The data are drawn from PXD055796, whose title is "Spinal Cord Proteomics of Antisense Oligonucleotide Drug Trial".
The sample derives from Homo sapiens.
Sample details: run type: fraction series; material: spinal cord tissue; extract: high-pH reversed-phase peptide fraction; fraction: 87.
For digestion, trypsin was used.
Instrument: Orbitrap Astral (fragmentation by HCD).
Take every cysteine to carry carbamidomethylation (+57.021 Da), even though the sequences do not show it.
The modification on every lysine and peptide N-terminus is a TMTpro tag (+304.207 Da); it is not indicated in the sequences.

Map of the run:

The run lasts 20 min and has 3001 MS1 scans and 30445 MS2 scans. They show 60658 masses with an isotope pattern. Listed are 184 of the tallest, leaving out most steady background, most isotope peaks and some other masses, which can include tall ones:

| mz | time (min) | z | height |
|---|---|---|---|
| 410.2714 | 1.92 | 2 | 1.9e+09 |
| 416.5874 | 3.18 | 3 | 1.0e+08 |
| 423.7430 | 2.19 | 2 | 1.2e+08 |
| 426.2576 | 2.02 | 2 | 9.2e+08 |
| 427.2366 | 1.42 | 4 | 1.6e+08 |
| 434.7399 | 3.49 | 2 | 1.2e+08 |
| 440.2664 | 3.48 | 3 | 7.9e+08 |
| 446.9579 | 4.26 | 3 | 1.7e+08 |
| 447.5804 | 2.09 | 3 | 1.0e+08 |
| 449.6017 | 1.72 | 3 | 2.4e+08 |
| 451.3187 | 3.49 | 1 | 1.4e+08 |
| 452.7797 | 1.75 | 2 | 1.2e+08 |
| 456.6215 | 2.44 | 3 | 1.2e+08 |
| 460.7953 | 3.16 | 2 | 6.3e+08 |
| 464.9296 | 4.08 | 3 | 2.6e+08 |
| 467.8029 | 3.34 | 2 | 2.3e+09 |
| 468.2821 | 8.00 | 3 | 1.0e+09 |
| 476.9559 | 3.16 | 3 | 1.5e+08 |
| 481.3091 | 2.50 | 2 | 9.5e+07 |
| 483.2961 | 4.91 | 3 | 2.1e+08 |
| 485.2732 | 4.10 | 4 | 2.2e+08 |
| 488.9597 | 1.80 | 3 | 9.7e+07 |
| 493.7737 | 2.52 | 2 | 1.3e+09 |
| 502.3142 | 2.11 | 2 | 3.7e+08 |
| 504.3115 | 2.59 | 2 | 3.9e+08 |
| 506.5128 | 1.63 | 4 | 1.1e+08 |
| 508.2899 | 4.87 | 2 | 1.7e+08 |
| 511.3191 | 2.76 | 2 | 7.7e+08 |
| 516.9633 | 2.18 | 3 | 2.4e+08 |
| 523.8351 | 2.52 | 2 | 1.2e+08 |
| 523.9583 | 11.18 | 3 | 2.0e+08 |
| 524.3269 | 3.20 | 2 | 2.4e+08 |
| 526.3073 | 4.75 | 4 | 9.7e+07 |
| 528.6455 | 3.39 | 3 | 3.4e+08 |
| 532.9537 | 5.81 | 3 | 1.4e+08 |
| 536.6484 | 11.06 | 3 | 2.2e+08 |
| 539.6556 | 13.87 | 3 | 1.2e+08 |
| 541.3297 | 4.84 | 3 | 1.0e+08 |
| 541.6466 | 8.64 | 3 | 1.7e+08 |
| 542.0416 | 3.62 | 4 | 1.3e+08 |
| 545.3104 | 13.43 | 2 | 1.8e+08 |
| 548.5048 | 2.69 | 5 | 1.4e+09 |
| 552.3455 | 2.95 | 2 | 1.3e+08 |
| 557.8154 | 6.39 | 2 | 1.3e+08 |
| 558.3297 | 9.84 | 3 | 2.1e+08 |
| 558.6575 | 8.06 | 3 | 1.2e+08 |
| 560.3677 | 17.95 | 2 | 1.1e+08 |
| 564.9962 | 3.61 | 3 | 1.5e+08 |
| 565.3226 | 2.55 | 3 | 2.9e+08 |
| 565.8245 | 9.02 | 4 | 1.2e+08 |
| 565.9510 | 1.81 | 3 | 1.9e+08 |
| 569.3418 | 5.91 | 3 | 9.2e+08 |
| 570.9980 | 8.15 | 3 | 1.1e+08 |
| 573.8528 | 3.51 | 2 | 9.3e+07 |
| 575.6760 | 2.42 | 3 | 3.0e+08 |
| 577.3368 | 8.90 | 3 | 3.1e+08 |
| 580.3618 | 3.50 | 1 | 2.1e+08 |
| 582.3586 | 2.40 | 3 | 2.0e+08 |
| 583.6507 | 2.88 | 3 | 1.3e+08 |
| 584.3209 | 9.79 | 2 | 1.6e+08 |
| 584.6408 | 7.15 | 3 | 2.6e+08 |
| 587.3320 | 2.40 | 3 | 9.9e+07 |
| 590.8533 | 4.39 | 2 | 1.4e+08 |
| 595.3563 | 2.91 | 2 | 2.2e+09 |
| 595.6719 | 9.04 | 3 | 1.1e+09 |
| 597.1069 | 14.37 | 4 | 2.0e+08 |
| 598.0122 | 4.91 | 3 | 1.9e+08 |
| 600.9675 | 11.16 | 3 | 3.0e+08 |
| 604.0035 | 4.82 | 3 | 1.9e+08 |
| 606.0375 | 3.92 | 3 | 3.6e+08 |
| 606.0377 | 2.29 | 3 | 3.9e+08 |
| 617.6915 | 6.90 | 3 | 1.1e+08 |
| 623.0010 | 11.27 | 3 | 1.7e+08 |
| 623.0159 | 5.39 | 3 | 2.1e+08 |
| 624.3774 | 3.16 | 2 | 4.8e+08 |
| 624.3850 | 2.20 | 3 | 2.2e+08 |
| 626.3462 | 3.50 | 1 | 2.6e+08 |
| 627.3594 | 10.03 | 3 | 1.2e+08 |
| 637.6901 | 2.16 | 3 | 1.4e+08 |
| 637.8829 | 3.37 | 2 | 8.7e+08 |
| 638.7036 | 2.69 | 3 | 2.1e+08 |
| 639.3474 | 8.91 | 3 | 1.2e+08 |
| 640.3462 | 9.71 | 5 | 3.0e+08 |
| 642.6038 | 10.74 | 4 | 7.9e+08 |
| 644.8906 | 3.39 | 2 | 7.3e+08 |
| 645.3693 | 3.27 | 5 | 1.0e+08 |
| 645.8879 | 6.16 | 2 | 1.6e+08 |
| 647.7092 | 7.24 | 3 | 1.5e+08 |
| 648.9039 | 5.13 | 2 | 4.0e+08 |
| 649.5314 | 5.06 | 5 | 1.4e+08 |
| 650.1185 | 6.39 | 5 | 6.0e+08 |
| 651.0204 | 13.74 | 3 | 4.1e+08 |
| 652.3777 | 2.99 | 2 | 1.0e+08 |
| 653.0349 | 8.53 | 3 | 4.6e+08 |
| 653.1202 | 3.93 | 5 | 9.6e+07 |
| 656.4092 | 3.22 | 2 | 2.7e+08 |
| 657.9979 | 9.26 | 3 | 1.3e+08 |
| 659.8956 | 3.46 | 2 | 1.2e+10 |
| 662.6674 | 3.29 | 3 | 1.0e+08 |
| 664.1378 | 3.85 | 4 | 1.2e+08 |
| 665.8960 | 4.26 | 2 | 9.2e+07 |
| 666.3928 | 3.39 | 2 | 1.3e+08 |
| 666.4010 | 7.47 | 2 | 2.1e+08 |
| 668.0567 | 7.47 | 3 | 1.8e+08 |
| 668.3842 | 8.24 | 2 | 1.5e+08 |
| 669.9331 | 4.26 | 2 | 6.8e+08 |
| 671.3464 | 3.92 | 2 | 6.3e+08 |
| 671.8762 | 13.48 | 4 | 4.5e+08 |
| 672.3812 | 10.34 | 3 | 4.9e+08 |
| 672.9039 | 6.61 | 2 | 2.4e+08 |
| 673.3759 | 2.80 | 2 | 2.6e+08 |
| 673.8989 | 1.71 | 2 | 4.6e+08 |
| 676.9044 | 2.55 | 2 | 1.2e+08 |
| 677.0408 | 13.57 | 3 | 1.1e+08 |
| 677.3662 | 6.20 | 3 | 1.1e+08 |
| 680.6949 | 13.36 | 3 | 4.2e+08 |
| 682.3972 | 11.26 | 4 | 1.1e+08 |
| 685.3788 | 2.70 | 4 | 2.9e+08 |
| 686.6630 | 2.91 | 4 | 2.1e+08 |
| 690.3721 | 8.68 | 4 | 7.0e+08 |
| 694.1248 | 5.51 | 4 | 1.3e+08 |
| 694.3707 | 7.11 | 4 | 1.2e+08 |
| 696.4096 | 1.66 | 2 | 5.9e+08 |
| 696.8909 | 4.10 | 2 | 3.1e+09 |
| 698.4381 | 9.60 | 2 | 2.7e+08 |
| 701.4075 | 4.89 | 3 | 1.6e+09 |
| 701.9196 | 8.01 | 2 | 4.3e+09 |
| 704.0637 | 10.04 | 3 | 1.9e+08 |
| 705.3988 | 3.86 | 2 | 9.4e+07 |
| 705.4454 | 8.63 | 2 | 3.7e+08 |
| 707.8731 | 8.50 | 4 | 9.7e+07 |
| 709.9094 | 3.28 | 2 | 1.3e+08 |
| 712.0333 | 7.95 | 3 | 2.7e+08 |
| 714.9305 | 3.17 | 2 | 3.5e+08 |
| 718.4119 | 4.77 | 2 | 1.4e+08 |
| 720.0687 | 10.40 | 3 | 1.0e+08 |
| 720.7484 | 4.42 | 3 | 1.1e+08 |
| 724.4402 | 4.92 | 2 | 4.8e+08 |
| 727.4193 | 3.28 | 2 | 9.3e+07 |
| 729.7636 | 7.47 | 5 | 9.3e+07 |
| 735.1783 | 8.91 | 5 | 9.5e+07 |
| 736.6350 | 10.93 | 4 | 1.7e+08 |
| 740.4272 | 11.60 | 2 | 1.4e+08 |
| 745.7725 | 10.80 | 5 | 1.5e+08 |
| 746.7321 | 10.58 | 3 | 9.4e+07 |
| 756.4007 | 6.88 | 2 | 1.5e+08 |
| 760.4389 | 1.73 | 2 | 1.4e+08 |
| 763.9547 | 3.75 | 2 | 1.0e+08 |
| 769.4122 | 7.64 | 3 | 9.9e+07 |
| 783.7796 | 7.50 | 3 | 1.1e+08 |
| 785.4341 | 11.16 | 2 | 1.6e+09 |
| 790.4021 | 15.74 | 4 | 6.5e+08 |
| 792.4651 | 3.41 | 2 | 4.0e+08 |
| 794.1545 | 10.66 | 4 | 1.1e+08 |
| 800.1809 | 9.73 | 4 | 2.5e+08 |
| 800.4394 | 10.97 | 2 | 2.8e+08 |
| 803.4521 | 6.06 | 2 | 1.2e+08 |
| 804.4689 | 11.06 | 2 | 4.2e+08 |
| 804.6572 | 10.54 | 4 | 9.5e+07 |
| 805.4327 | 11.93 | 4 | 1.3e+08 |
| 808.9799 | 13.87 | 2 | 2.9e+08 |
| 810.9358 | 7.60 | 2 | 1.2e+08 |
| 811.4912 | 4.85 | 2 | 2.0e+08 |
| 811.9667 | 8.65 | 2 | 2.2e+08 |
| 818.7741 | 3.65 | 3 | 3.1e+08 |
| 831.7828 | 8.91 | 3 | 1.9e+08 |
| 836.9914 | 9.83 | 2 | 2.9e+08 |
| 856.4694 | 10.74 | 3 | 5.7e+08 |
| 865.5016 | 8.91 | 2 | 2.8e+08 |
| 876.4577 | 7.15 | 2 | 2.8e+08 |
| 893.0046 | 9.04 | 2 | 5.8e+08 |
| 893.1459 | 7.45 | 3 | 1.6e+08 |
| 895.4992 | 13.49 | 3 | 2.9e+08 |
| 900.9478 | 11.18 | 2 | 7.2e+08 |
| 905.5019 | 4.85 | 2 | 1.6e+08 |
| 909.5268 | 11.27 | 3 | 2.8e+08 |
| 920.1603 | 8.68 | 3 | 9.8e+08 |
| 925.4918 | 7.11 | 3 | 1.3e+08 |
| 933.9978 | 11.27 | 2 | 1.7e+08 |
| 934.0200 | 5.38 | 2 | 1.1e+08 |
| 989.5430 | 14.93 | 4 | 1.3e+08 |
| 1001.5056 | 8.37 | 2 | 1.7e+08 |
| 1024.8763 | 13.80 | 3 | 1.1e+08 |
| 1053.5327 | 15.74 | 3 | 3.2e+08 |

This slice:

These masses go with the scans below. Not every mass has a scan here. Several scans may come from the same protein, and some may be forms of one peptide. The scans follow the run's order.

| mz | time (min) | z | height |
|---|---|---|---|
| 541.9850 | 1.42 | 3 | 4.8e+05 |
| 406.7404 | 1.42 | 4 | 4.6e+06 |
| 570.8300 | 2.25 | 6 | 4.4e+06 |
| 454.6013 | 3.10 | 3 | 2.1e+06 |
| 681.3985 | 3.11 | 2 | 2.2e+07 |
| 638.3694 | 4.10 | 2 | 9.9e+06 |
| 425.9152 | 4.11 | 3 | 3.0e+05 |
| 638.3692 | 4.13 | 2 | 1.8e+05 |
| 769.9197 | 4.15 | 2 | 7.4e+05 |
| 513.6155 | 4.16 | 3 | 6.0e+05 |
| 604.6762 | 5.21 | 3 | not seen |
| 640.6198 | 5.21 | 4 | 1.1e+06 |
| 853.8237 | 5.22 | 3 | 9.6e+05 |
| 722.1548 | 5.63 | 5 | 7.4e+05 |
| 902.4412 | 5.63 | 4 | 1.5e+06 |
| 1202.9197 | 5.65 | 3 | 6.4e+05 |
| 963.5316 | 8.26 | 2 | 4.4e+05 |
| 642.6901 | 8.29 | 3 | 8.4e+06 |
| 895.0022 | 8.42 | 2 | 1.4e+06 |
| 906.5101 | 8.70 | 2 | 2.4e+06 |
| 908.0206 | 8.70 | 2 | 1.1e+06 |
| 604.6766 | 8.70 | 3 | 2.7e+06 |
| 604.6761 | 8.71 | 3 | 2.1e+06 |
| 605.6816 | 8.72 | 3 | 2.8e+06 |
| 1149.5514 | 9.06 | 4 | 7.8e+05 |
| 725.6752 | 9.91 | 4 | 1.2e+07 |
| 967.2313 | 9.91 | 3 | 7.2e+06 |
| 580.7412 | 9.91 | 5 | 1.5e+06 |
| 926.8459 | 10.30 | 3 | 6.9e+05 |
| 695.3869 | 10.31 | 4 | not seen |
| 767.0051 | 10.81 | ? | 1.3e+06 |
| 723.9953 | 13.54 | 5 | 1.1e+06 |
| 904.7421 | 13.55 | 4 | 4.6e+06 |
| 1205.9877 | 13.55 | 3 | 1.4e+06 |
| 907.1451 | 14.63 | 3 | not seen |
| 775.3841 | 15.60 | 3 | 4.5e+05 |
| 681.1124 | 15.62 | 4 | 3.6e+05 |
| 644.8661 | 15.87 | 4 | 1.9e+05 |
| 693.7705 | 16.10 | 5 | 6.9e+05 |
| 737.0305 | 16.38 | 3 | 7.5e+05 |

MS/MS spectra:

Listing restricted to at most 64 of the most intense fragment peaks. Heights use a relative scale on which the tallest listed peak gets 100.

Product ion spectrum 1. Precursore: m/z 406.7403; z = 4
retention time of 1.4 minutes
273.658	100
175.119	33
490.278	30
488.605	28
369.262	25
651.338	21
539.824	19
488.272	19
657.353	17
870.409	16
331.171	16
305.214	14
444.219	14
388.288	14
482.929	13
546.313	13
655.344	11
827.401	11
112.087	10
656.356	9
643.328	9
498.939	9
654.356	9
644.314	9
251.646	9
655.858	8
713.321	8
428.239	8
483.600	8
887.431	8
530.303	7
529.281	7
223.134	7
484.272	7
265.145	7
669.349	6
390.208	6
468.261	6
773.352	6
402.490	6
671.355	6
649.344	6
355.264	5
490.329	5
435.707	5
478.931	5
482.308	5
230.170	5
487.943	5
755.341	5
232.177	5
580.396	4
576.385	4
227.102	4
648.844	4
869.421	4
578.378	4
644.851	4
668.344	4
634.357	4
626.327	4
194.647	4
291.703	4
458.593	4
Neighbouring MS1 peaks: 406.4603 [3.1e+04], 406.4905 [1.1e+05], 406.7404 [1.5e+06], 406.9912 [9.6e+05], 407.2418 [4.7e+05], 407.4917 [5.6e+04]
Peak annotations: 175.119 -> y1 +R; 223.134 -> y3++ +NR; 546.313 -> y4 +T; 273.658 -> y4++; 331.171 -> y5++ +D; 887.431 -> y7 +PE; 444.219 -> y7++; 369.262 -> b1++ +K; 482.308 -> b3++ +PE; 539.824 -> b4++ +D; 428.239 -> y3-NH3; 529.281 -> y4-NH3; 265.145 -> y4-NH3++; 643.328 -> y5-H2O; 644.314 -> y5-NH3; 773.352 -> y6-NH3; 869.421 -> y7-H2O; 870.409 -> y7-NH3; 435.707 -> y7-NH3++; 227.102 -> internal PE; 713.321 -> internal PEDTNR; 112.087 -> Imm-R-NH3; 305.214 -> tag ion
Proposed peptide: KPEDTNRR 99%
Source protein: Scaffold protein ILK (ILK, Q13418)

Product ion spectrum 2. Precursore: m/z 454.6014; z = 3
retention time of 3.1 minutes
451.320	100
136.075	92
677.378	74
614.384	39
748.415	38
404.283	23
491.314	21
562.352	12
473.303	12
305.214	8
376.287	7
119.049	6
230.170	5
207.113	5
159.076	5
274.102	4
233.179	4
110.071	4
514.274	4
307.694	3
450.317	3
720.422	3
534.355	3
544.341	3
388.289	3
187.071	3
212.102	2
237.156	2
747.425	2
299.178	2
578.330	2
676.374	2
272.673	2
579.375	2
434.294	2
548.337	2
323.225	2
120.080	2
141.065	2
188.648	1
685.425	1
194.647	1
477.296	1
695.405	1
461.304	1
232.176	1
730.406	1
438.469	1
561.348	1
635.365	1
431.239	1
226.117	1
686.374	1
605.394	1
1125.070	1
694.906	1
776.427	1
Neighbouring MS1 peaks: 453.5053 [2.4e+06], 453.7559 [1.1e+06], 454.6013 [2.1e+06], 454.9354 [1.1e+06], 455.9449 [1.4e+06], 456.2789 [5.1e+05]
Peak annotations: 451.320 -> y1 +K; 614.384 -> y2 +Y; 307.694 -> y2++; 685.425 -> y3 +A; 404.283 -> b1 +V; 491.314 -> b2 +S; 562.352 -> b3 +A; 677.378 -> b4 +D; 748.415 -> b5 +A; 434.294 -> y1-NH3; 299.178 -> y2-NH3++; 473.303 -> b2-H2O; 544.341 -> b3-H2O; 730.406 -> b5-H2O; 376.287 -> a1; 534.355 -> a3; 720.422 -> a5; 141.065 -> internal SA-H2O; 159.076 -> internal SA; 187.071 -> internal AD; 274.102 -> internal SAD; 136.075 -> Imm-Y; 305.214 -> tag ion
Proposed peptide: VSADAYK 99%
Source protein: 2',3'-cyclic-nucleotide 3'-phosphodiesterase (CNP, P09543)

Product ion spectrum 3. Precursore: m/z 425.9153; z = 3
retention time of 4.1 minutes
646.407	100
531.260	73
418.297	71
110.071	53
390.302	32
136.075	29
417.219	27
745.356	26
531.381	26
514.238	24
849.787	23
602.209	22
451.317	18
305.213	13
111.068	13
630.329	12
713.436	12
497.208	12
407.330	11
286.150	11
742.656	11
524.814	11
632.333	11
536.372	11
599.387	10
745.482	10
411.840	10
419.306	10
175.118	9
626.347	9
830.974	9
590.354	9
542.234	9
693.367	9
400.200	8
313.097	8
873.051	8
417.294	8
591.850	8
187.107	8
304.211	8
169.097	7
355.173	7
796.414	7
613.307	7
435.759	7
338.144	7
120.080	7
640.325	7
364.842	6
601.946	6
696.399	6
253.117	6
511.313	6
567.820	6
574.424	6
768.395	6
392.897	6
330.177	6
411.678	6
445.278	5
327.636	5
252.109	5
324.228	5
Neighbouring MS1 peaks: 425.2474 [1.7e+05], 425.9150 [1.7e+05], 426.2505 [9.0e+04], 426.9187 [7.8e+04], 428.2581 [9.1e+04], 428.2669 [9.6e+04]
Peak annotations: 175.118 -> y1 +R; 417.219 -> y3 +NQ; 531.260 -> y4 +N; 630.329 -> y5 +V; 745.356 -> y6 +D; 418.297 -> b1 +L; 531.381 -> b2 +L; 646.407 -> b3 +D; 745.482 -> b4 +V; 286.150 -> y2-NH3; 514.238 -> y4-NH3; 613.307 -> y5-NH3; 390.302 -> a1; 305.213 -> tag ion
Proposed peptide: LLDVNNQR 99%
Source protein: Agrin (AGRN, O00468)

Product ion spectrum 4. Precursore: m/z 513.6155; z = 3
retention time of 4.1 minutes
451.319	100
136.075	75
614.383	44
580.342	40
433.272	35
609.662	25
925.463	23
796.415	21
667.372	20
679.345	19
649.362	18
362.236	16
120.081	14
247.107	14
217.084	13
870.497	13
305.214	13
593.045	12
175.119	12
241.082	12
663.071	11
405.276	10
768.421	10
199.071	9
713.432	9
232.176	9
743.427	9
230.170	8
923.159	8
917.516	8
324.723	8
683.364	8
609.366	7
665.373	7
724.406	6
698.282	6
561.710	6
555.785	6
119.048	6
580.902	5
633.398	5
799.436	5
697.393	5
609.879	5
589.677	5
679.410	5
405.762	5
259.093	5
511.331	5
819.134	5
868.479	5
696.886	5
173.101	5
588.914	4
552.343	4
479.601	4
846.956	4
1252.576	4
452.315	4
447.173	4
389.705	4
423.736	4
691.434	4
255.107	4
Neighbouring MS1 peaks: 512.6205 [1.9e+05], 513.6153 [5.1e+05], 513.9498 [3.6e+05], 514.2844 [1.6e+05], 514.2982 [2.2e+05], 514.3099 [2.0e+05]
Peak annotations: 451.319 -> y1 +K; 614.383 -> y2 +Y; 743.427 -> y3 +E; 362.236 -> b1 +G; 433.272 -> b2 +A; 580.342 -> b3 +F; 667.372 -> b4 +S; 796.415 -> b5 +E; 925.463 -> b6 +E; 649.362 -> b4-H2O; 405.276 -> a2; 552.343 -> a3; 768.421 -> a5; 199.071 -> internal SE-H2O; 217.084 -> internal SE; 241.082 -> internal EE-H2O; 259.093 -> internal EE; 120.081 -> Imm-F; 136.075 -> Imm-Y; 305.214 -> tag ion
Proposed peptide: GAFSEEYK 99%
Source protein: 2',3'-cyclic-nucleotide 3'-phosphodiesterase (CNP, P09543)

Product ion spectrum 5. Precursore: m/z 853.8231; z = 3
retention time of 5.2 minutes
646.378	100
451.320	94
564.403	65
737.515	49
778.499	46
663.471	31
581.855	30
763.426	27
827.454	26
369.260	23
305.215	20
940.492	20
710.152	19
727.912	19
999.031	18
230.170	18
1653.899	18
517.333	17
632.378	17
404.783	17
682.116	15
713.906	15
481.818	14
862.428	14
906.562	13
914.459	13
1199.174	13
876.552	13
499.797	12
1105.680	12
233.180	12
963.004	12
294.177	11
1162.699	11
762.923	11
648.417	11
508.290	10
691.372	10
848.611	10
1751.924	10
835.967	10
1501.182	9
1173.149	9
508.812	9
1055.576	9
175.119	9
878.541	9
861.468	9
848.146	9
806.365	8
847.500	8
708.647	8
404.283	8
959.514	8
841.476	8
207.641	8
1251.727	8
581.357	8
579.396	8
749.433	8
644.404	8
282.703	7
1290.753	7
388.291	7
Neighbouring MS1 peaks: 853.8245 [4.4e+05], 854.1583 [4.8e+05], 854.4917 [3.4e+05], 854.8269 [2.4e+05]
Peak annotations: 451.320 -> y1 +K; 564.403 -> y2 +L; 282.703 -> y2++; 663.471 -> y3 +V; 778.499 -> y4 +D; 906.562 -> y5 +Q; 1751.924 -> y13; 737.515 -> b1 +K; 369.260 -> b1++; 404.783 -> b2++ +A; 481.818 -> b4++ +PG; 517.333 -> b5++ +A; 1162.699 -> b6 +E; 581.855 -> b6++; 646.378 -> b7++ +E; 727.912 -> b8++ +Y; 763.426 -> b9++ +A; 1653.899 -> b10 +Q; 827.454 -> b10++; 508.812 -> y6-H2O++; 940.492 -> b12-NH3++; 848.146 -> prec-NH3+++; 305.215 -> tag ion
Proposed peptide: KAPGAEEYAQQDVLK 99%
Source protein: 2',3'-cyclic-nucleotide 3'-phosphodiesterase (CNP, P09543)

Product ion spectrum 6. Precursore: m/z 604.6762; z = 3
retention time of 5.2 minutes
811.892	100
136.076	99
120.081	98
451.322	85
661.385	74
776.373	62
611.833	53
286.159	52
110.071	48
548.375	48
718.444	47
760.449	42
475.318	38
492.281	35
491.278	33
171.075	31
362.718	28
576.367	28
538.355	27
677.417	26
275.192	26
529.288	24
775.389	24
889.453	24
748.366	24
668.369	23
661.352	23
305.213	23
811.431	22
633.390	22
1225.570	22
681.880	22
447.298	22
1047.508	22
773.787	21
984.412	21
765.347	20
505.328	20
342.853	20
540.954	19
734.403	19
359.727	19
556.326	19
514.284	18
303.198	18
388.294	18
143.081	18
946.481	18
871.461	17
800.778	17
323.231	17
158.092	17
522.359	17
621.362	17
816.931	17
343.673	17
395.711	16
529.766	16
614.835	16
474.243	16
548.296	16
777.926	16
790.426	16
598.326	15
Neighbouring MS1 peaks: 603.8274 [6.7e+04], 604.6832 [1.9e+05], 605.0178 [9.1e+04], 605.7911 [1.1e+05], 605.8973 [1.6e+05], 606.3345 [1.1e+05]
Peak annotations: 451.322 -> y1 +K; 522.359 -> y2 +A; 811.431 -> y4 +CE; 548.296 -> b2 +EN; 661.385 -> b3 +I; 760.449 -> b4 +V; 505.328 -> y2-NH3; 633.390 -> a3; 305.213 -> tag ion
Proposed peptide: ENIVIQCEAK 80%
Source protein: Neuronal cell adhesion molecule (NRCAM, Q92823), if the peptide is right

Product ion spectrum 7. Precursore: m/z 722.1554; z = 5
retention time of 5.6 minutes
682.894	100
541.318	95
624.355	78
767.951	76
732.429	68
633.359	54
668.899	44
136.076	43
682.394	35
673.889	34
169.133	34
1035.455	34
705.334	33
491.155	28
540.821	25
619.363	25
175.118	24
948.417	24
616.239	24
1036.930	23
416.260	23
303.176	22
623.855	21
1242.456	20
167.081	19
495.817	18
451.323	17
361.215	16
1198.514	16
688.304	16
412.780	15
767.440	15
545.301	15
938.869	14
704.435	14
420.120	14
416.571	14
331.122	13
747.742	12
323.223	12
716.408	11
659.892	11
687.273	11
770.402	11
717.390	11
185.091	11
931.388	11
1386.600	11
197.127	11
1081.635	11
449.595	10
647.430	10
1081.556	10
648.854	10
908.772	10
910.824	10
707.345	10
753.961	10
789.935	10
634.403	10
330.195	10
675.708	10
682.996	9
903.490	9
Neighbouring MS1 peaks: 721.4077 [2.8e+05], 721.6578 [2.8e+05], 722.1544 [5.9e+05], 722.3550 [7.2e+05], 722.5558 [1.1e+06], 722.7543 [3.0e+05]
Peak annotations: 175.118 -> y1 +R; 303.176 -> y2 +Q; 416.260 -> y3 +L; 545.301 -> y4 +E; 705.334 -> y5 +C; 948.417 -> y7 +NE; 1035.455 -> y8 +S; 1198.514 -> y9 +Y; 1386.600 -> y11 +ST; 938.869 -> y16++; 1036.930 -> y18++ +PV; 412.780 -> b2++ +KS; 1081.635 -> b4 +PC; 541.318 -> b4++; 633.359 -> b6++ +PS; 682.894 -> b7++ +V; 732.429 -> b8++ +V; 767.951 -> b9++ +A; 688.304 -> y5-NH3; 931.388 -> y7-NH3; 624.355 -> b6-H2O++; 673.889 -> b7-H2O++; 167.081 -> internal SP-H2O; 169.133 -> internal PV-CO; 185.091 -> internal SP; 197.127 -> internal PV; 331.122 -> internal SNE; 420.120 -> internal CGSD; 491.155 -> internal SNEC; 616.239 -> internal PVCGSD; 136.076 -> Imm-Y
Proposed peptide: KSPCPSVVAPVCGSDASTYSNECELQR 99%
Source protein: Agrin (AGRN, O00468)

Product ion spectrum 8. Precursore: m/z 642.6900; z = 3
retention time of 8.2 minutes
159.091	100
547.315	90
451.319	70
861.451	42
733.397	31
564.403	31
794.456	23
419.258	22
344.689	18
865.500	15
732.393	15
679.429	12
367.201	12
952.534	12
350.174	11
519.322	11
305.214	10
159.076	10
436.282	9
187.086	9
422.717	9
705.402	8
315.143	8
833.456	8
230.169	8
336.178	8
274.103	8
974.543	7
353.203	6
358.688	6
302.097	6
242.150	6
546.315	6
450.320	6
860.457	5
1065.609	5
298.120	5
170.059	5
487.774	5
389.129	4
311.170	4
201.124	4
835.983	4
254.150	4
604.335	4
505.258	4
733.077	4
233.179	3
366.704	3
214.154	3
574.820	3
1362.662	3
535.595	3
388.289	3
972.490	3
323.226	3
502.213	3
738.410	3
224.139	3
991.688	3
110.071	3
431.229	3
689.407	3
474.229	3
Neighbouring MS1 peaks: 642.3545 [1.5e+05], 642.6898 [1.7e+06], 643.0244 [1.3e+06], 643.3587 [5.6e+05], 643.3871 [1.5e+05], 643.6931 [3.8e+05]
Peak annotations: 451.319 -> y1 +K; 564.403 -> y2 +L; 679.429 -> y3 +D; 794.456 -> y4 +D; 865.500 -> y5 +A; 952.534 -> y6 +S; 1065.609 -> y7 +L; 419.258 -> b1 +N; 547.315 -> b2 +Q; 733.397 -> b3 +W; 861.451 -> b4 +Q; 974.543 -> b5 +L; 1362.662 -> b9; 519.322 -> a2; 705.402 -> a3; 833.456 -> a4; 159.076 -> internal SA; 201.124 -> internal LS; 214.154 -> internal QL-CO; 242.150 -> internal QL; 274.103 -> internal SAD; 302.097 -> internal ADD; 315.143 -> internal QW; 389.129 -> internal SADD; 159.091 -> Imm-W; 305.214 -> tag ion
Proposed peptide: NQWQLSADDLK 99%
Source protein: 2',3'-cyclic-nucleotide 3'-phosphodiesterase (CNP, P09543)

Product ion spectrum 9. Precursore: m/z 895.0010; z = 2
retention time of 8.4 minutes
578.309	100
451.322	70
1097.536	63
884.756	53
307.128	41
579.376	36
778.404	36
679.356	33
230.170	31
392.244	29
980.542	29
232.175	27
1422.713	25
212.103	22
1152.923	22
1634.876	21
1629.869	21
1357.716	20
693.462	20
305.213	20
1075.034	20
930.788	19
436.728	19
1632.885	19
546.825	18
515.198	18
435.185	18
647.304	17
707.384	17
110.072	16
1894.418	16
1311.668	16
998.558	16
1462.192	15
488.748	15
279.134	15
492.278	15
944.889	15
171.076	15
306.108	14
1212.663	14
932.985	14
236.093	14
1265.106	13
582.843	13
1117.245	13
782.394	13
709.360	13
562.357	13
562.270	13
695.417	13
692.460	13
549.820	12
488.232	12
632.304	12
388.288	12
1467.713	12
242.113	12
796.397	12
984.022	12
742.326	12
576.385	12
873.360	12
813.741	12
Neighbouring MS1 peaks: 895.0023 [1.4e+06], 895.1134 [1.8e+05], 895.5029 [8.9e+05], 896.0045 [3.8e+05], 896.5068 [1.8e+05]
Peak annotations: 451.322 -> y1 +K; 579.376 -> y2 +Q; 692.460 -> y3 +L; 1097.536 -> b7; 562.357 -> y2-NH3; 305.213 -> tag ion
Proposed peptide: QFTSVDDLQK 40%
Source protein: Zinc finger protein 521 (ZNF521, Q96K83), if the peptide is right

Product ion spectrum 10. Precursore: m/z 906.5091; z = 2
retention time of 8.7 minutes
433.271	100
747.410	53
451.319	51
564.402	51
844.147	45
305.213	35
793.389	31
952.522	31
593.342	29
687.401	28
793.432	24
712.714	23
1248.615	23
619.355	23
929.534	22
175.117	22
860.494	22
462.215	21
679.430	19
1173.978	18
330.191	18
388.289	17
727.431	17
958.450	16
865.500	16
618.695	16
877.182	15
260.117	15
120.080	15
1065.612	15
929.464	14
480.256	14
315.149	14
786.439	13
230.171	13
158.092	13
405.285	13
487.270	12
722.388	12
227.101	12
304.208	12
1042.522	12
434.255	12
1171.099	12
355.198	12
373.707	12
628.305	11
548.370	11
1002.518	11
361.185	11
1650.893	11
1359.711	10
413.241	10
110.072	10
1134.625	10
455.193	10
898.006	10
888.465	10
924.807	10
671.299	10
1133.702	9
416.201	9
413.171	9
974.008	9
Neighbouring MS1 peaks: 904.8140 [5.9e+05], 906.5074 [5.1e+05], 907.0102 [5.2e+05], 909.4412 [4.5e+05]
Against scan 8, the neutral mass is about 114.04 Da lighter. Shared peaks include that scan's y1, y2, y3, y5, y6 and y7. Moved by the same mass: that scan's b2 to 433.271 (b1 here), b3 to 619.355 (b2 here), b4 to 747.410 (b3 here), b5 to 860.494 (b4 here), b9 to 1248.615 (b8 here).
Peak annotations: 451.319 -> y1 +K; 564.402 -> y2 +L; 679.430 -> y3 +D; 865.500 -> y5 +AD; 952.522 -> y6 +S; 1065.612 -> y7 +L; 433.271 -> b1 +Q; 619.355 -> b2 +W; 747.410 -> b3 +Q; 860.494 -> b4 +L; 1248.615 -> b8; 898.006 -> prec-NH3++; 305.213 -> tag ion
Proposed peptide: QWQLSADDLK 99%
Source protein: 2',3'-cyclic-nucleotide 3'-phosphodiesterase (CNP, P09543)

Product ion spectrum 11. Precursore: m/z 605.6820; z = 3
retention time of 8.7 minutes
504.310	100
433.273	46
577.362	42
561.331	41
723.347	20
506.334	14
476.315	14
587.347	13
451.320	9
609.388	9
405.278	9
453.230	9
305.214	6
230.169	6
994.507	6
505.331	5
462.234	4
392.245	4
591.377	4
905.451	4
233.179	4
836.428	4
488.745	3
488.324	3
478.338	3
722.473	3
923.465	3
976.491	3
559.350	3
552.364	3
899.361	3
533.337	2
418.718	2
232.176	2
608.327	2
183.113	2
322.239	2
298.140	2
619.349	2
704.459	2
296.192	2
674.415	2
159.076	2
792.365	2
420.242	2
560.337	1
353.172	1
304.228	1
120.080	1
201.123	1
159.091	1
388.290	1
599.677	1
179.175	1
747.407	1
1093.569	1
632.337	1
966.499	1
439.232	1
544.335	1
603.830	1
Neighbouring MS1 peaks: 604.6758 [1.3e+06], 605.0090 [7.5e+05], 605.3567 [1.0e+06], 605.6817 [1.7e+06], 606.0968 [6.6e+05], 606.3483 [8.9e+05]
Peak annotations: 451.320 -> y1 +K; 552.364 -> y2 +T; 609.388 -> y3 +G; 722.473 -> y4 +L; 420.242 -> b1 +D; 608.327 -> b3 +ST; 723.347 -> b4 +D; 836.428 -> b5 +I; 923.465 -> b6 +S; 994.507 -> b7 +A; 1093.569 -> b8 +V; 591.377 -> y3-H2O; 296.192 -> y3-H2O++; 704.459 -> y4-H2O; 905.451 -> b6-H2O; 976.491 -> b7-H2O; 392.245 -> a1; 599.677 -> prec-H2O+++; 305.214 -> tag ion
Proposed peptide: DSTDISAVLGTK 99%
Source protein: Transforming acidic coiled-coil-containing protein 1 (TACC1, O75410)

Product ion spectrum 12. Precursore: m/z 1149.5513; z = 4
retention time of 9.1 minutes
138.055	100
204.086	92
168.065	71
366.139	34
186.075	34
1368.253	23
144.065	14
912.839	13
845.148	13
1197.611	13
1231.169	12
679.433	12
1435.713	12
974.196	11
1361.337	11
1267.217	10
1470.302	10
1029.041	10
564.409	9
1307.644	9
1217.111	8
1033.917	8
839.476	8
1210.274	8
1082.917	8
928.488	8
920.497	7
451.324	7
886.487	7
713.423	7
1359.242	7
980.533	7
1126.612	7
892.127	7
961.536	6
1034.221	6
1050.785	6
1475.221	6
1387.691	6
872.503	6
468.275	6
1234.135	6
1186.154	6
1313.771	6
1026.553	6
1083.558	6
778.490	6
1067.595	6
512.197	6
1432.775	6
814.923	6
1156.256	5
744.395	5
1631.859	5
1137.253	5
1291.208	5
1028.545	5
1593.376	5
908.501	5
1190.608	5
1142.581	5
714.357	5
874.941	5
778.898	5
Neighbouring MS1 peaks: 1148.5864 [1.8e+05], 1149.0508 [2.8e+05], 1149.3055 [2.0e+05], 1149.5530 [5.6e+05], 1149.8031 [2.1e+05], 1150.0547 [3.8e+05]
Peak annotations: 451.324 -> y1 +K; 564.409 -> y2 +L; 679.433 -> y3 +D; 778.490 -> y4 +V; 468.275 -> b1 +Y; 744.395 -> b10++; 138.055 -> HexNAc fragment; 144.065 -> HexNAc fragment; 168.065 -> HexNAc-2H2O; 186.075 -> HexNAc-H2O; 204.086 -> HexNAc; 366.139 -> HexHexNAc; 512.197 -> HexHexNAcFuc; 1034.221 -> Y3+++; 1368.253 -> Y1++; 1631.859 -> Y4++
Proposed peptide: YQPINSTHELGPLVDLK, glycosylated (about 2061 Da of glycan, composition uncertain), taking the precursor as the M+2 isotope peak 90%
Source protein: Neuronal cell adhesion molecule (NRCAM, Q92823)

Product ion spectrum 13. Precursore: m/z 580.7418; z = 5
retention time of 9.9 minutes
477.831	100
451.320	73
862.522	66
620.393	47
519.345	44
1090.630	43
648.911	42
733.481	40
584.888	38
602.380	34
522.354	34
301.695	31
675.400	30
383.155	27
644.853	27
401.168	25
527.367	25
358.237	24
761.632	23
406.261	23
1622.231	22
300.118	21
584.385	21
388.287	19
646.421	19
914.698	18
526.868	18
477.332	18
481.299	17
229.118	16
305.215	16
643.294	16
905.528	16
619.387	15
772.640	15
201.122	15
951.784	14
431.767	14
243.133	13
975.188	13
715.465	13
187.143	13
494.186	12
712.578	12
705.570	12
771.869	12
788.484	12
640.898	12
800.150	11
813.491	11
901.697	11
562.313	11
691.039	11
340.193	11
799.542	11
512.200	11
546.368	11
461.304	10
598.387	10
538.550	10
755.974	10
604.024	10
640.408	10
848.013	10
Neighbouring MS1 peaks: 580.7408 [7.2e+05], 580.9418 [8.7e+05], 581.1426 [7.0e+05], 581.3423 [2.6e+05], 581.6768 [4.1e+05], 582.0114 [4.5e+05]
Peak annotations: 451.320 -> y1 +K; 522.354 -> y2 +A; 477.831 -> y3++ +K; 527.367 -> y4++ +V; 584.385 -> y5++ +N; 648.911 -> y6++ +E; 755.974 -> y8++ +TI; 813.491 -> y9++ +D; 905.528 -> y11++ +PS; 604.024 -> y11+++; 406.261 -> b1 +T; 519.345 -> b2 +I; 620.393 -> b3 +T; 733.481 -> b4 +L; 862.522 -> b5 +E; 1090.630 -> b7 +VE; 602.380 -> b3-H2O; 715.465 -> b4-H2O; 201.122 -> internal EV-CO; 229.118 -> internal EV; 243.133 -> internal LE; 300.118 -> internal PSD; 401.168 -> internal PSDT; 643.294 -> internal PSDTIE; 646.421 -> internal NVK; 305.215 -> tag ion
Proposed peptide: TITLEVEPSDTIENVKAK 99%
Source protein: Ubiquitin-ribosomal protein eL40 fusion protein (UBA52, P62987) (or a close relative)

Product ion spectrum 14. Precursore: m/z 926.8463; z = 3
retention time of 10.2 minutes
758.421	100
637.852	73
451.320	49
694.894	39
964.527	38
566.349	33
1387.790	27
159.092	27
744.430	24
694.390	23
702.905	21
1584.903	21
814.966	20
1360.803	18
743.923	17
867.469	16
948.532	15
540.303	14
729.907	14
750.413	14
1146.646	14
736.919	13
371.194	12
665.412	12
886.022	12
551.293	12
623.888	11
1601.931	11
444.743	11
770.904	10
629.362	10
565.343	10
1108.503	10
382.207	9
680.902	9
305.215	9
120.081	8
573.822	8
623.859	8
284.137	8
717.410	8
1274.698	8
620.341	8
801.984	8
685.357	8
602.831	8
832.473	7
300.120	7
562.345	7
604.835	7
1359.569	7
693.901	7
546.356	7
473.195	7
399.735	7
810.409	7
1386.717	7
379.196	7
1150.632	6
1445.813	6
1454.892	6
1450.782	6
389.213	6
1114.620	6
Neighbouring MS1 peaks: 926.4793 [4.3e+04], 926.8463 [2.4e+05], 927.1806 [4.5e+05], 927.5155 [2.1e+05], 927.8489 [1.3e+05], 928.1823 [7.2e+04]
Peak annotations: 451.320 -> y1 +K; 566.349 -> y2 +D; 665.412 -> y3 +V; 867.469 -> y5 +SD; 964.527 -> y6 +P; 1146.646 -> b7; 573.822 -> b7++; 1274.698 -> b8 +Q; 637.852 -> b8++; 1387.790 -> b9 +L; 694.390 -> b9++; 758.421 -> b10++ +Q; 814.966 -> b11++ +L; 382.207 -> y4-NH3++; 743.923 -> y10-H2O++; 284.137 -> internal WP; 300.120 -> internal PSD; 473.195 -> internal SEQQ; 159.092 -> Imm-W; 305.215 -> tag ion; 744.430 -> y10-H2O++ 13C
Proposed peptide: RVELSEQQLQLWPSDVDK 99%
Source protein: 2',3'-cyclic-nucleotide 3'-phosphodiesterase (CNP, P09543)

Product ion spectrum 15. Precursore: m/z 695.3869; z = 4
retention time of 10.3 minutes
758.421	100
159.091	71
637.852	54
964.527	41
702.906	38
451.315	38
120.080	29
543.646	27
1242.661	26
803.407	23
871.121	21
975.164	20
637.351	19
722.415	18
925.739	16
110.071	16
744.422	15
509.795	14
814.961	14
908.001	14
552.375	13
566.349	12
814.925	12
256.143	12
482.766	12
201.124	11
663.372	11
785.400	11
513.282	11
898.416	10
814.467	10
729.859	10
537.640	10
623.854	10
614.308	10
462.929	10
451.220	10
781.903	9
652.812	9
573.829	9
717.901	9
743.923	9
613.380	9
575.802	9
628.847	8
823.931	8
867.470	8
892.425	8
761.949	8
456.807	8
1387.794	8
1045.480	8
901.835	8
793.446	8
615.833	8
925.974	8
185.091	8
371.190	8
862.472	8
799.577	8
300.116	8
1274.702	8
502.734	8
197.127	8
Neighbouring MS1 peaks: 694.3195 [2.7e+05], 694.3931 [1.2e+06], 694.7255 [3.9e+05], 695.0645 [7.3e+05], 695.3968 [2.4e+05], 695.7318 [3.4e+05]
Same neutral mass as scan 14, in a different charge state and at about the same time. The peaks in common include scan 14's b8++, b9, b10++, b11++, y1, y2, y5 and y6.
Peak annotations: 451.315 -> y1 +K; 566.349 -> y2 +D; 867.470 -> y5 +SDV; 964.527 -> y6 +P; 482.766 -> y6++; 575.802 -> y7++ +W; 509.795 -> b6++; 573.829 -> b7++ +Q; 1274.702 -> b8 +Q; 637.852 -> b8++; 1387.794 -> b9 +L; 758.421 -> b10++ +Q; 814.961 -> b11++ +L; 908.001 -> b12++ +W; 743.923 -> y10-H2O++; 628.847 -> b8-H2O++; 185.091 -> internal PS; 201.124 -> internal LS; 300.116 -> internal PSD; 159.091 -> Imm-W; 744.422 -> y10-H2O++ 13C
Proposed peptide: RVELSEQQLQLWPSDVDK 99%
Source protein: 2',3'-cyclic-nucleotide 3'-phosphodiesterase (CNP, P09543)

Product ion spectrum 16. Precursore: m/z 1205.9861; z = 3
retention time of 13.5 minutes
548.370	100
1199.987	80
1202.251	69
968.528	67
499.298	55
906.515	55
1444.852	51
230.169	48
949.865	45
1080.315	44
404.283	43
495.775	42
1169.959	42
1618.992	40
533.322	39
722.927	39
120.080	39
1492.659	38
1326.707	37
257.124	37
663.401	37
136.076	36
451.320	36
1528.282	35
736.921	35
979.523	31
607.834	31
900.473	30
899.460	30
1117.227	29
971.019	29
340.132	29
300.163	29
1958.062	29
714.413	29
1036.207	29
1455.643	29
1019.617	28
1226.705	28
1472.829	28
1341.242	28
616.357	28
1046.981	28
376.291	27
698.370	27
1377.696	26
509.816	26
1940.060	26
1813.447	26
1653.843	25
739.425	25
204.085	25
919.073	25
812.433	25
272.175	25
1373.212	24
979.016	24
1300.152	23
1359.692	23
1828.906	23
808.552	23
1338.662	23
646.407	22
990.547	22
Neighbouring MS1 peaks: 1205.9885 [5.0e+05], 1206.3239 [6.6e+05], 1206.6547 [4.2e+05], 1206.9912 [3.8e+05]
Peak annotations: 272.175 -> y2 +PR; 499.298 -> y4 +NL; 812.433 -> y7 +PTD; 899.460 -> y8 +S; 1444.852 -> y10 +KL; 722.927 -> y10++; 1958.062 -> y15; 979.523 -> y15++; 404.283 -> b1 +V; 533.322 -> b2 +E; 646.407 -> b3 +L; 990.547 -> b6 +SEQ; 1472.829 -> b10; 714.413 -> y10-NH3++; 1940.060 -> y15-H2O; 971.019 -> y15-NH3++; 376.291 -> a1; 1199.987 -> prec-H2O+++
Proposed peptide: VELSEQQLQLWPSDVDKLSPTDNLPR 90%
Source protein: 2',3'-cyclic-nucleotide 3'-phosphodiesterase (CNP, P09543)

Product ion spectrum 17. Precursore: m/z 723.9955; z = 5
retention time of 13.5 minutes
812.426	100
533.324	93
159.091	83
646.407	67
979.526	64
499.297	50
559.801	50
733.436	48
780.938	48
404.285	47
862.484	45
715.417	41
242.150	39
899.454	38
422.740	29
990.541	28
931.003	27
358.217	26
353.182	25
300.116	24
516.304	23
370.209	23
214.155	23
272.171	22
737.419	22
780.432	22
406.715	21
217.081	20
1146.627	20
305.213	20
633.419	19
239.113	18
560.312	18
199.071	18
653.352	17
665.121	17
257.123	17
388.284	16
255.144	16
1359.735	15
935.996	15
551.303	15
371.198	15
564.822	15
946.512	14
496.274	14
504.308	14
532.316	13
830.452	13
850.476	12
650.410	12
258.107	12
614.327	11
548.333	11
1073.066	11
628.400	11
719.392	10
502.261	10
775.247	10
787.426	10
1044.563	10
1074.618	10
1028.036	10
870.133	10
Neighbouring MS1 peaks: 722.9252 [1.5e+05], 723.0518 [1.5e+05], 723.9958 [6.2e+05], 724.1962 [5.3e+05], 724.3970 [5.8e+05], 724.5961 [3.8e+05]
The same neutral mass as scan 16, at another charge and at about the same time. The peaks in common include that scan's b2, b3, b6, y2, y4, y7, y8 and y15++.
Peak annotations: 272.171 -> y2 +PR; 499.297 -> y4 +NL; 614.327 -> y5 +D; 812.426 -> y7 +PT; 406.715 -> y7++; 899.454 -> y8 +S; 780.432 -> y11++ +DKL; 931.003 -> y14++ +SDV; 979.526 -> y15++ +P; 653.352 -> y15+++; 404.285 -> b1 +V; 533.324 -> b2 +E; 646.407 -> b3 +L; 733.436 -> b4 +S; 862.484 -> b5 +E; 990.541 -> b6 +Q; 1359.735 -> b9 +QLQ; 255.144 -> y2-NH3; 628.400 -> b3-H2O; 199.071 -> internal SE-H2O; 214.155 -> internal QL-CO; 217.081 -> internal SE; 242.150 -> internal QL; 257.123 -> internal QQ; 258.107 -> internal EQ; 300.116 -> internal PSD; 370.209 -> internal QQL; 548.333 -> internal DK; 633.419 -> internal KLS; 946.512 -> internal PSDVDK; 159.091 -> Imm-W; 305.213 -> tag ion
Proposed peptide: VELSEQQLQLWPSDVDKLSPTDNLPR 99%
Source protein: 2',3'-cyclic-nucleotide 3'-phosphodiesterase (CNP, P09543)

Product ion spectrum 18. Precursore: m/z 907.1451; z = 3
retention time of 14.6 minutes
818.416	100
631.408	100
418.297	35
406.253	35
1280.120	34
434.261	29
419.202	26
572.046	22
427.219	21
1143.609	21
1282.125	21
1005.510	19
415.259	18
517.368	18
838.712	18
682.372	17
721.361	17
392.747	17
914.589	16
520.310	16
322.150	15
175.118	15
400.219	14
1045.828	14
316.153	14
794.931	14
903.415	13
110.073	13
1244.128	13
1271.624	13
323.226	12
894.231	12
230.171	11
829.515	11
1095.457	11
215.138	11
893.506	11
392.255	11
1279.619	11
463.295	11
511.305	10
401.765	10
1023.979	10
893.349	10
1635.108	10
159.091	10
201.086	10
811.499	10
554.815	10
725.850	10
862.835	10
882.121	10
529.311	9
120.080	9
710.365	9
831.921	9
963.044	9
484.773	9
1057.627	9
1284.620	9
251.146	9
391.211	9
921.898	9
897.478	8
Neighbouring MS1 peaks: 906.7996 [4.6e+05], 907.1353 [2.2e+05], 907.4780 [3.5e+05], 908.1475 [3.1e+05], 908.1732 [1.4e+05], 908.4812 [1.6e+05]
Peak annotations: 400.219 -> y4; 721.361 -> y7 +PSH; 818.416 -> y8 +P; 831.921 -> y15++; 418.297 -> b1 +I; 517.368 -> b2 +V; 631.408 -> b3 +N; 829.515 -> b5 +PT; 1057.627 -> b7 +LD; 811.499 -> b5-H2O; 316.153 -> internal LDS; 322.150 -> internal PSH; 419.202 -> internal PPSH; 427.219 -> internal PTLD; 110.073 -> Imm-H; 159.091 -> Imm-W
Proposed peptide: IVNPTLDSLTLEWDPPSHPNGI 90%
Source protein: Neuronal cell adhesion molecule (NRCAM, Q92823)

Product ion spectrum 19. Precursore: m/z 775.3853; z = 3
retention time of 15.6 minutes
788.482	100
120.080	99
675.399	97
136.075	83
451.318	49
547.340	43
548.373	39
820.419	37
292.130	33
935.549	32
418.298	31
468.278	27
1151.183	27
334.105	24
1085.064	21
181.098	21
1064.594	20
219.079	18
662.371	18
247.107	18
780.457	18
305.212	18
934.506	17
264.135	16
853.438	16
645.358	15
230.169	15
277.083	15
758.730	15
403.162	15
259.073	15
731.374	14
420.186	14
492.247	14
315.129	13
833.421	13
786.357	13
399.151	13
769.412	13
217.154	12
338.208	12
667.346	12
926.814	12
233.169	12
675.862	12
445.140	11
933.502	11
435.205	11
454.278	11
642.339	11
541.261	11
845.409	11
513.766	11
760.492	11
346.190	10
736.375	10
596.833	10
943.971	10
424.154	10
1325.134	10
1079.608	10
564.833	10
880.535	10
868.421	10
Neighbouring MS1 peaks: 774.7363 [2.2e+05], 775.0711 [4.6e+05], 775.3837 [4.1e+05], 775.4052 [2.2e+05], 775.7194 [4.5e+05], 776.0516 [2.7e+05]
Peak annotations: 217.154 -> y2 +VV; 418.298 -> b1 +L; 547.340 -> b2 +E; 675.399 -> b3 +Q; 788.482 -> b4 +L; 935.549 -> b5 +F; 1064.594 -> b6 +E; 760.492 -> a4; 315.129 -> internal ADQ; 334.105 -> internal M[Oxidation]AD; 420.186 -> internal QYQ; 424.154 -> internal FEM[Oxidation]; 120.080 -> Imm-F; 136.075 -> Imm-Y; 305.212 -> tag ion
Proposed peptide: LEQLFEM[Oxidation]ADQYQYQVV 90%
Source protein: 2',3'-cyclic-nucleotide 3'-phosphodiesterase (CNP, P09543)

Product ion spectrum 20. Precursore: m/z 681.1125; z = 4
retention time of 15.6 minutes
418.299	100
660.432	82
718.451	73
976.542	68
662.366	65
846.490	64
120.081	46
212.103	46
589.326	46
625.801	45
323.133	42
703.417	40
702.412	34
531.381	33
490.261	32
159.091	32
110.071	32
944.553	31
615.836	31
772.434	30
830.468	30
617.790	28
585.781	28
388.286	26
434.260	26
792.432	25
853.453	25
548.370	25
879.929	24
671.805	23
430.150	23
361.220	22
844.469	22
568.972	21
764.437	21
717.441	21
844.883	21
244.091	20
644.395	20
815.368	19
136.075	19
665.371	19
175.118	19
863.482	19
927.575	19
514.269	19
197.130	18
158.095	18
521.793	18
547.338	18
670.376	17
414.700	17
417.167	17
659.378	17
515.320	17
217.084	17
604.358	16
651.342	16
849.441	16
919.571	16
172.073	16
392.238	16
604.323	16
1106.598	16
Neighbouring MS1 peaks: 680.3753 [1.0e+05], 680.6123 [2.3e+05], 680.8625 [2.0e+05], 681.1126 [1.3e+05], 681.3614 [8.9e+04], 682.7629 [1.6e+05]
Peak annotations: 175.118 -> y1 +R; 361.220 -> y3 +SV; 490.261 -> y4 +E; 589.326 -> y5 +V; 702.412 -> y6 +L; 830.468 -> y7 +Q; 434.260 -> b1 +E; 547.338 -> b2 +L; 662.366 -> b3 +D; 976.542 -> b6 +LSN; 158.095 -> y1-NH3; 670.376 -> y13-NH3++; 844.469 -> b5-H2O; 244.091 -> internal GDA; 703.417 -> y6 13C
Proposed peptide: ELDLSNNCLGDAGILQLVESVR at M+2 90%
Source protein: Ribonuclease inhibitor (RNH1, P13489)

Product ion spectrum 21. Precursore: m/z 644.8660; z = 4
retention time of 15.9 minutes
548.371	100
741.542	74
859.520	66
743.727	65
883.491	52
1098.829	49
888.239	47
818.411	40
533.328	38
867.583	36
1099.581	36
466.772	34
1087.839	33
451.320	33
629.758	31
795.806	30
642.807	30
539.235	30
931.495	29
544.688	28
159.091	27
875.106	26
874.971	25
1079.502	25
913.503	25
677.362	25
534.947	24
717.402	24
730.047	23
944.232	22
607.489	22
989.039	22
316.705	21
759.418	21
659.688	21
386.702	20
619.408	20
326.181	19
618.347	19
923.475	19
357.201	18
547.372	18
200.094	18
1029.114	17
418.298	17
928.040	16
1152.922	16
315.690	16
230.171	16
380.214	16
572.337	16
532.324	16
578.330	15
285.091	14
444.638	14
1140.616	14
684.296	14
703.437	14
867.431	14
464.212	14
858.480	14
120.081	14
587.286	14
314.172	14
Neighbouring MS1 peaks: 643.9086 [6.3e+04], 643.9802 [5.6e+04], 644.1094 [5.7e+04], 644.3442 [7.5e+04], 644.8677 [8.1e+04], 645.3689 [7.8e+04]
Peak annotations: 451.320 -> y1 +K; 548.371 -> y2 +P; 619.408 -> y3 +A; 717.402 -> y10++; 533.328 -> b2 +DI; 759.418 -> b4 +PE; 858.480 -> b5 +V; 159.091 -> Imm-W
Proposed peptide: DIPEVVVSLAWDESLAPK 90%
Source protein: Neutrophil defensin 3 (DEFA3, P59666) (or a close relative)

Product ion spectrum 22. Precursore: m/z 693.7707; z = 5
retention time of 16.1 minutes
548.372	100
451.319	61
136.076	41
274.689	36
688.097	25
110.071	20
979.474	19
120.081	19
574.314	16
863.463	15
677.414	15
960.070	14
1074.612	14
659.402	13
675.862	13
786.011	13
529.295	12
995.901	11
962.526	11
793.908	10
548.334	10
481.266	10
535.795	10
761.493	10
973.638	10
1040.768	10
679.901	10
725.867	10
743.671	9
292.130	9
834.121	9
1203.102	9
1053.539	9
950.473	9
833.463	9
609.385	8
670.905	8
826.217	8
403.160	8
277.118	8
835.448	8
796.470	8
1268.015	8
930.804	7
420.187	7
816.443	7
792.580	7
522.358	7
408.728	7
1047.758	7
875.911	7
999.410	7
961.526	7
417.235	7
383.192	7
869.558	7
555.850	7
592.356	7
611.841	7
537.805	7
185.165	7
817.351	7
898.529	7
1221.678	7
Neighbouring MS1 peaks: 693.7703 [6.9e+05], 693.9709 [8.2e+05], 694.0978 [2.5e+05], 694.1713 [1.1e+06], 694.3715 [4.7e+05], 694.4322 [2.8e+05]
Peak annotations: 451.319 -> y1 +K; 548.372 -> y2 +P; 274.689 -> y2++; 677.414 -> y3 +E; 833.463 -> b4; 417.235 -> b4++; 961.526 -> b5 +Q; 481.266 -> b5++; 1074.612 -> b6 +L; 537.805 -> b6++; 1221.678 -> b7 +F; 675.862 -> b8++ +E; 659.402 -> y3-H2O; 574.314 -> b2-NH3; 816.443 -> b4-NH3; 408.728 -> b4-NH3++; 529.295 -> b6-NH3++; 277.118 -> internal FE; 292.130 -> internal QY; 420.187 -> internal QYQ; 120.081 -> Imm-F; 136.076 -> Imm-Y
Proposed peptide: ER[Deamidated]LEQLFEMADQYQYQVVLVEPK 35%
Source protein: 2',3'-cyclic-nucleotide 3'-phosphodiesterase (CNP, P09543), if the peptide is right

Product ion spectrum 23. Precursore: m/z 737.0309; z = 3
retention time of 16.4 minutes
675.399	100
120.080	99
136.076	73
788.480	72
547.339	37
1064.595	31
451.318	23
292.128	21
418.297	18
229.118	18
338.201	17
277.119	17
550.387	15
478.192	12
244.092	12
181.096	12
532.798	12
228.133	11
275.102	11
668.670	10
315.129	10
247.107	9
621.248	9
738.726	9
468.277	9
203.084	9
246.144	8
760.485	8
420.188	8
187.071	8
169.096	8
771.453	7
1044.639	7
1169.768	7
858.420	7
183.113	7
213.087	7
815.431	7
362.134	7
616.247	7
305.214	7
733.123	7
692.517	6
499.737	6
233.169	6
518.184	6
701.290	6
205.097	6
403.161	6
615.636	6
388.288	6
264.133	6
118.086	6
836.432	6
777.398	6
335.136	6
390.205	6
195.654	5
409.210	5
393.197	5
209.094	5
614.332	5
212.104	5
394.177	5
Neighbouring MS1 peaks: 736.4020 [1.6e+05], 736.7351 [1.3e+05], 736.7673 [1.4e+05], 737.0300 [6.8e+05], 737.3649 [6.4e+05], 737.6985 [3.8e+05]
Compared with scan 19, this peptide measures about 115.06 Da lighter. Shared peaks include that scan's b1, b2, b3, b4 and b6.
Peak annotations: 118.086 -> y1 +V; 246.144 -> y2 +Q; 409.210 -> y3 +Y; 418.297 -> b1 +L; 547.339 -> b2 +E; 675.399 -> b3 +Q; 788.480 -> b4 +L; 1064.595 -> b6 +FE; 228.133 -> y2-H2O; 229.118 -> y2-NH3; 771.453 -> b4-NH3; 760.485 -> a4; 187.071 -> internal AD; 203.084 -> internal MA; 244.092 -> internal DQ; 264.133 -> internal QY-CO; 277.119 -> internal FE; 292.128 -> internal QY; 315.129 -> internal ADQ; 420.188 -> internal QYQ; 478.192 -> internal ADQY; 120.080 -> Imm-F; 136.076 -> Imm-Y; 305.214 -> tag ion
Proposed peptide: LEQLFEMADQYQYQV 99%
Source protein: 2',3'-cyclic-nucleotide 3'-phosphodiesterase (CNP, P09543)

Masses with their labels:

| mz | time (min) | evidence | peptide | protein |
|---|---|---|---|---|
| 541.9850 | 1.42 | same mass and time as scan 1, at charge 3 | KPEDTNRR | ILK |
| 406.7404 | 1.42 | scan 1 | KPEDTNRR | ILK |
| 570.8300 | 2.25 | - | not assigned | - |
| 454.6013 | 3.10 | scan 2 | VSADAYK | CNP |
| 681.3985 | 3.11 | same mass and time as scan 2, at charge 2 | VSADAYK | CNP |
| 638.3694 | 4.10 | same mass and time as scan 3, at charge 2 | LLDVNNQR | AGRN |
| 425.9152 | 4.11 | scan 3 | LLDVNNQR | AGRN |
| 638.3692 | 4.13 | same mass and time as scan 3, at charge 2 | LLDVNNQR | AGRN |
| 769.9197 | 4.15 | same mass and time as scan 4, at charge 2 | GAFSEEYK | CNP |
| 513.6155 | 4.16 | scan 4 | GAFSEEYK | CNP |
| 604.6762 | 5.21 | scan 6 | ENIVIQCEAK (uncertain) | NRCAM, if the peptide is right |
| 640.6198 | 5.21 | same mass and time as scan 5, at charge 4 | KAPGAEEYAQQDVLK | CNP |
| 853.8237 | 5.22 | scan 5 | KAPGAEEYAQQDVLK | CNP |
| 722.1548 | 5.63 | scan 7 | KSPCPSVVAPVCGSDASTYSNECELQR | AGRN |
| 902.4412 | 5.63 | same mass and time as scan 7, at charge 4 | KSPCPSVVAPVCGSDASTYSNECELQR | AGRN |
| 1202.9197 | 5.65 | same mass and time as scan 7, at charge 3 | KSPCPSVVAPVCGSDASTYSNECELQR | AGRN |
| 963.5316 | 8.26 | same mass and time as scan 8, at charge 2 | NQWQLSADDLK | CNP |
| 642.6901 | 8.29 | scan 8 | NQWQLSADDLK | CNP |
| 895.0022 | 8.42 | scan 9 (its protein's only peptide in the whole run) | QFTSVDDLQK (only a guess) | ZNF521, if the peptide is right (rests on one peptide) |
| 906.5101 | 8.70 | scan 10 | QWQLSADDLK | CNP |
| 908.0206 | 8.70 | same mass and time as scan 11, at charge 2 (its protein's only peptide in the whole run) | DSTDISAVLGTK | TACC1 (rests on one peptide) |
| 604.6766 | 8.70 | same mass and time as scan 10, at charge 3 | QWQLSADDLK | CNP |
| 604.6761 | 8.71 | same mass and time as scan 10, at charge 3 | QWQLSADDLK | CNP |
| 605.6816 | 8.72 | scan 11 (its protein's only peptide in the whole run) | DSTDISAVLGTK | TACC1 (rests on one peptide) |
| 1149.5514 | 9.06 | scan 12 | YQPINSTHELGPLVDLK, glycosylated (about 2061 Da of glycan, composition uncertain), taking the precursor as the M+2 isotope peak | NRCAM |
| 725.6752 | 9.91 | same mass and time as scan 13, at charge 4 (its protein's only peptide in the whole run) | TITLEVEPSDTIENVKAK | UBA52 (or a close relative) (rests on one peptide) |
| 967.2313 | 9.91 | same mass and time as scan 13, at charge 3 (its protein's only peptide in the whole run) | TITLEVEPSDTIENVKAK | UBA52 (or a close relative) (rests on one peptide) |
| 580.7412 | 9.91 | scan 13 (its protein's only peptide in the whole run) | TITLEVEPSDTIENVKAK | UBA52 (or a close relative) (rests on one peptide) |
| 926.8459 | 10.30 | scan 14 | RVELSEQQLQLWPSDVDK | CNP |
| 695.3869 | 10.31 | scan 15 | RVELSEQQLQLWPSDVDK | CNP |
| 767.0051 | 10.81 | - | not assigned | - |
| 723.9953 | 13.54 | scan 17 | VELSEQQLQLWPSDVDKLSPTDNLPR | CNP |
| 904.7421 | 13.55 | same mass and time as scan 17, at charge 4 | VELSEQQLQLWPSDVDKLSPTDNLPR | CNP |
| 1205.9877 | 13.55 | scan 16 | VELSEQQLQLWPSDVDKLSPTDNLPR | CNP |
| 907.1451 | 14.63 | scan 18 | IVNPTLDSLTLEWDPPSHPNGI | NRCAM |
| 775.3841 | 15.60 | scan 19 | LEQLFEM[Oxidation]ADQYQYQVV | CNP |
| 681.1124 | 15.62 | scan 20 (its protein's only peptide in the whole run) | ELDLSNNCLGDAGILQLVESVR at M+2 | RNH1 (rests on one peptide) |
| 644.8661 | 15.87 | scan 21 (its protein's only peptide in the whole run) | DIPEVVVSLAWDESLAPK | DEFA3 (or a close relative) (rests on one peptide) |
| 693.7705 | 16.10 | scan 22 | ER[Deamidated]LEQLFEMADQYQYQVVLVEPK (only a guess) | CNP, if the peptide is right |
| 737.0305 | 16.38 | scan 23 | LEQLFEMADQYQYQV | CNP |

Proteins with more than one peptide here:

- Scans 2, 4, 5, 8, 10, 14, 15, 16, 17, 19 and 23: 9 peptides of 2',3'-cyclic-nucleotide 3'-phosphodiesterase (CNP, P09543). These scans cover residues 81-87, 94-101, 131-146, 165-175, 261-275 and 299-325 of its 421 residues. Scan 22 may belong here too.
- Scans 3 and 7: 2 peptides of Agrin (AGRN, O00468). These scans cover residues 199-225 and 1522-1529 of its 2068 residues.
- Scans 12 and 18: 2 peptides of Neuronal cell adhesion molecule (NRCAM, Q92823). These scans cover residues 960-981 and 989-1005 of its 1304 residues. Scan 6 may belong here too.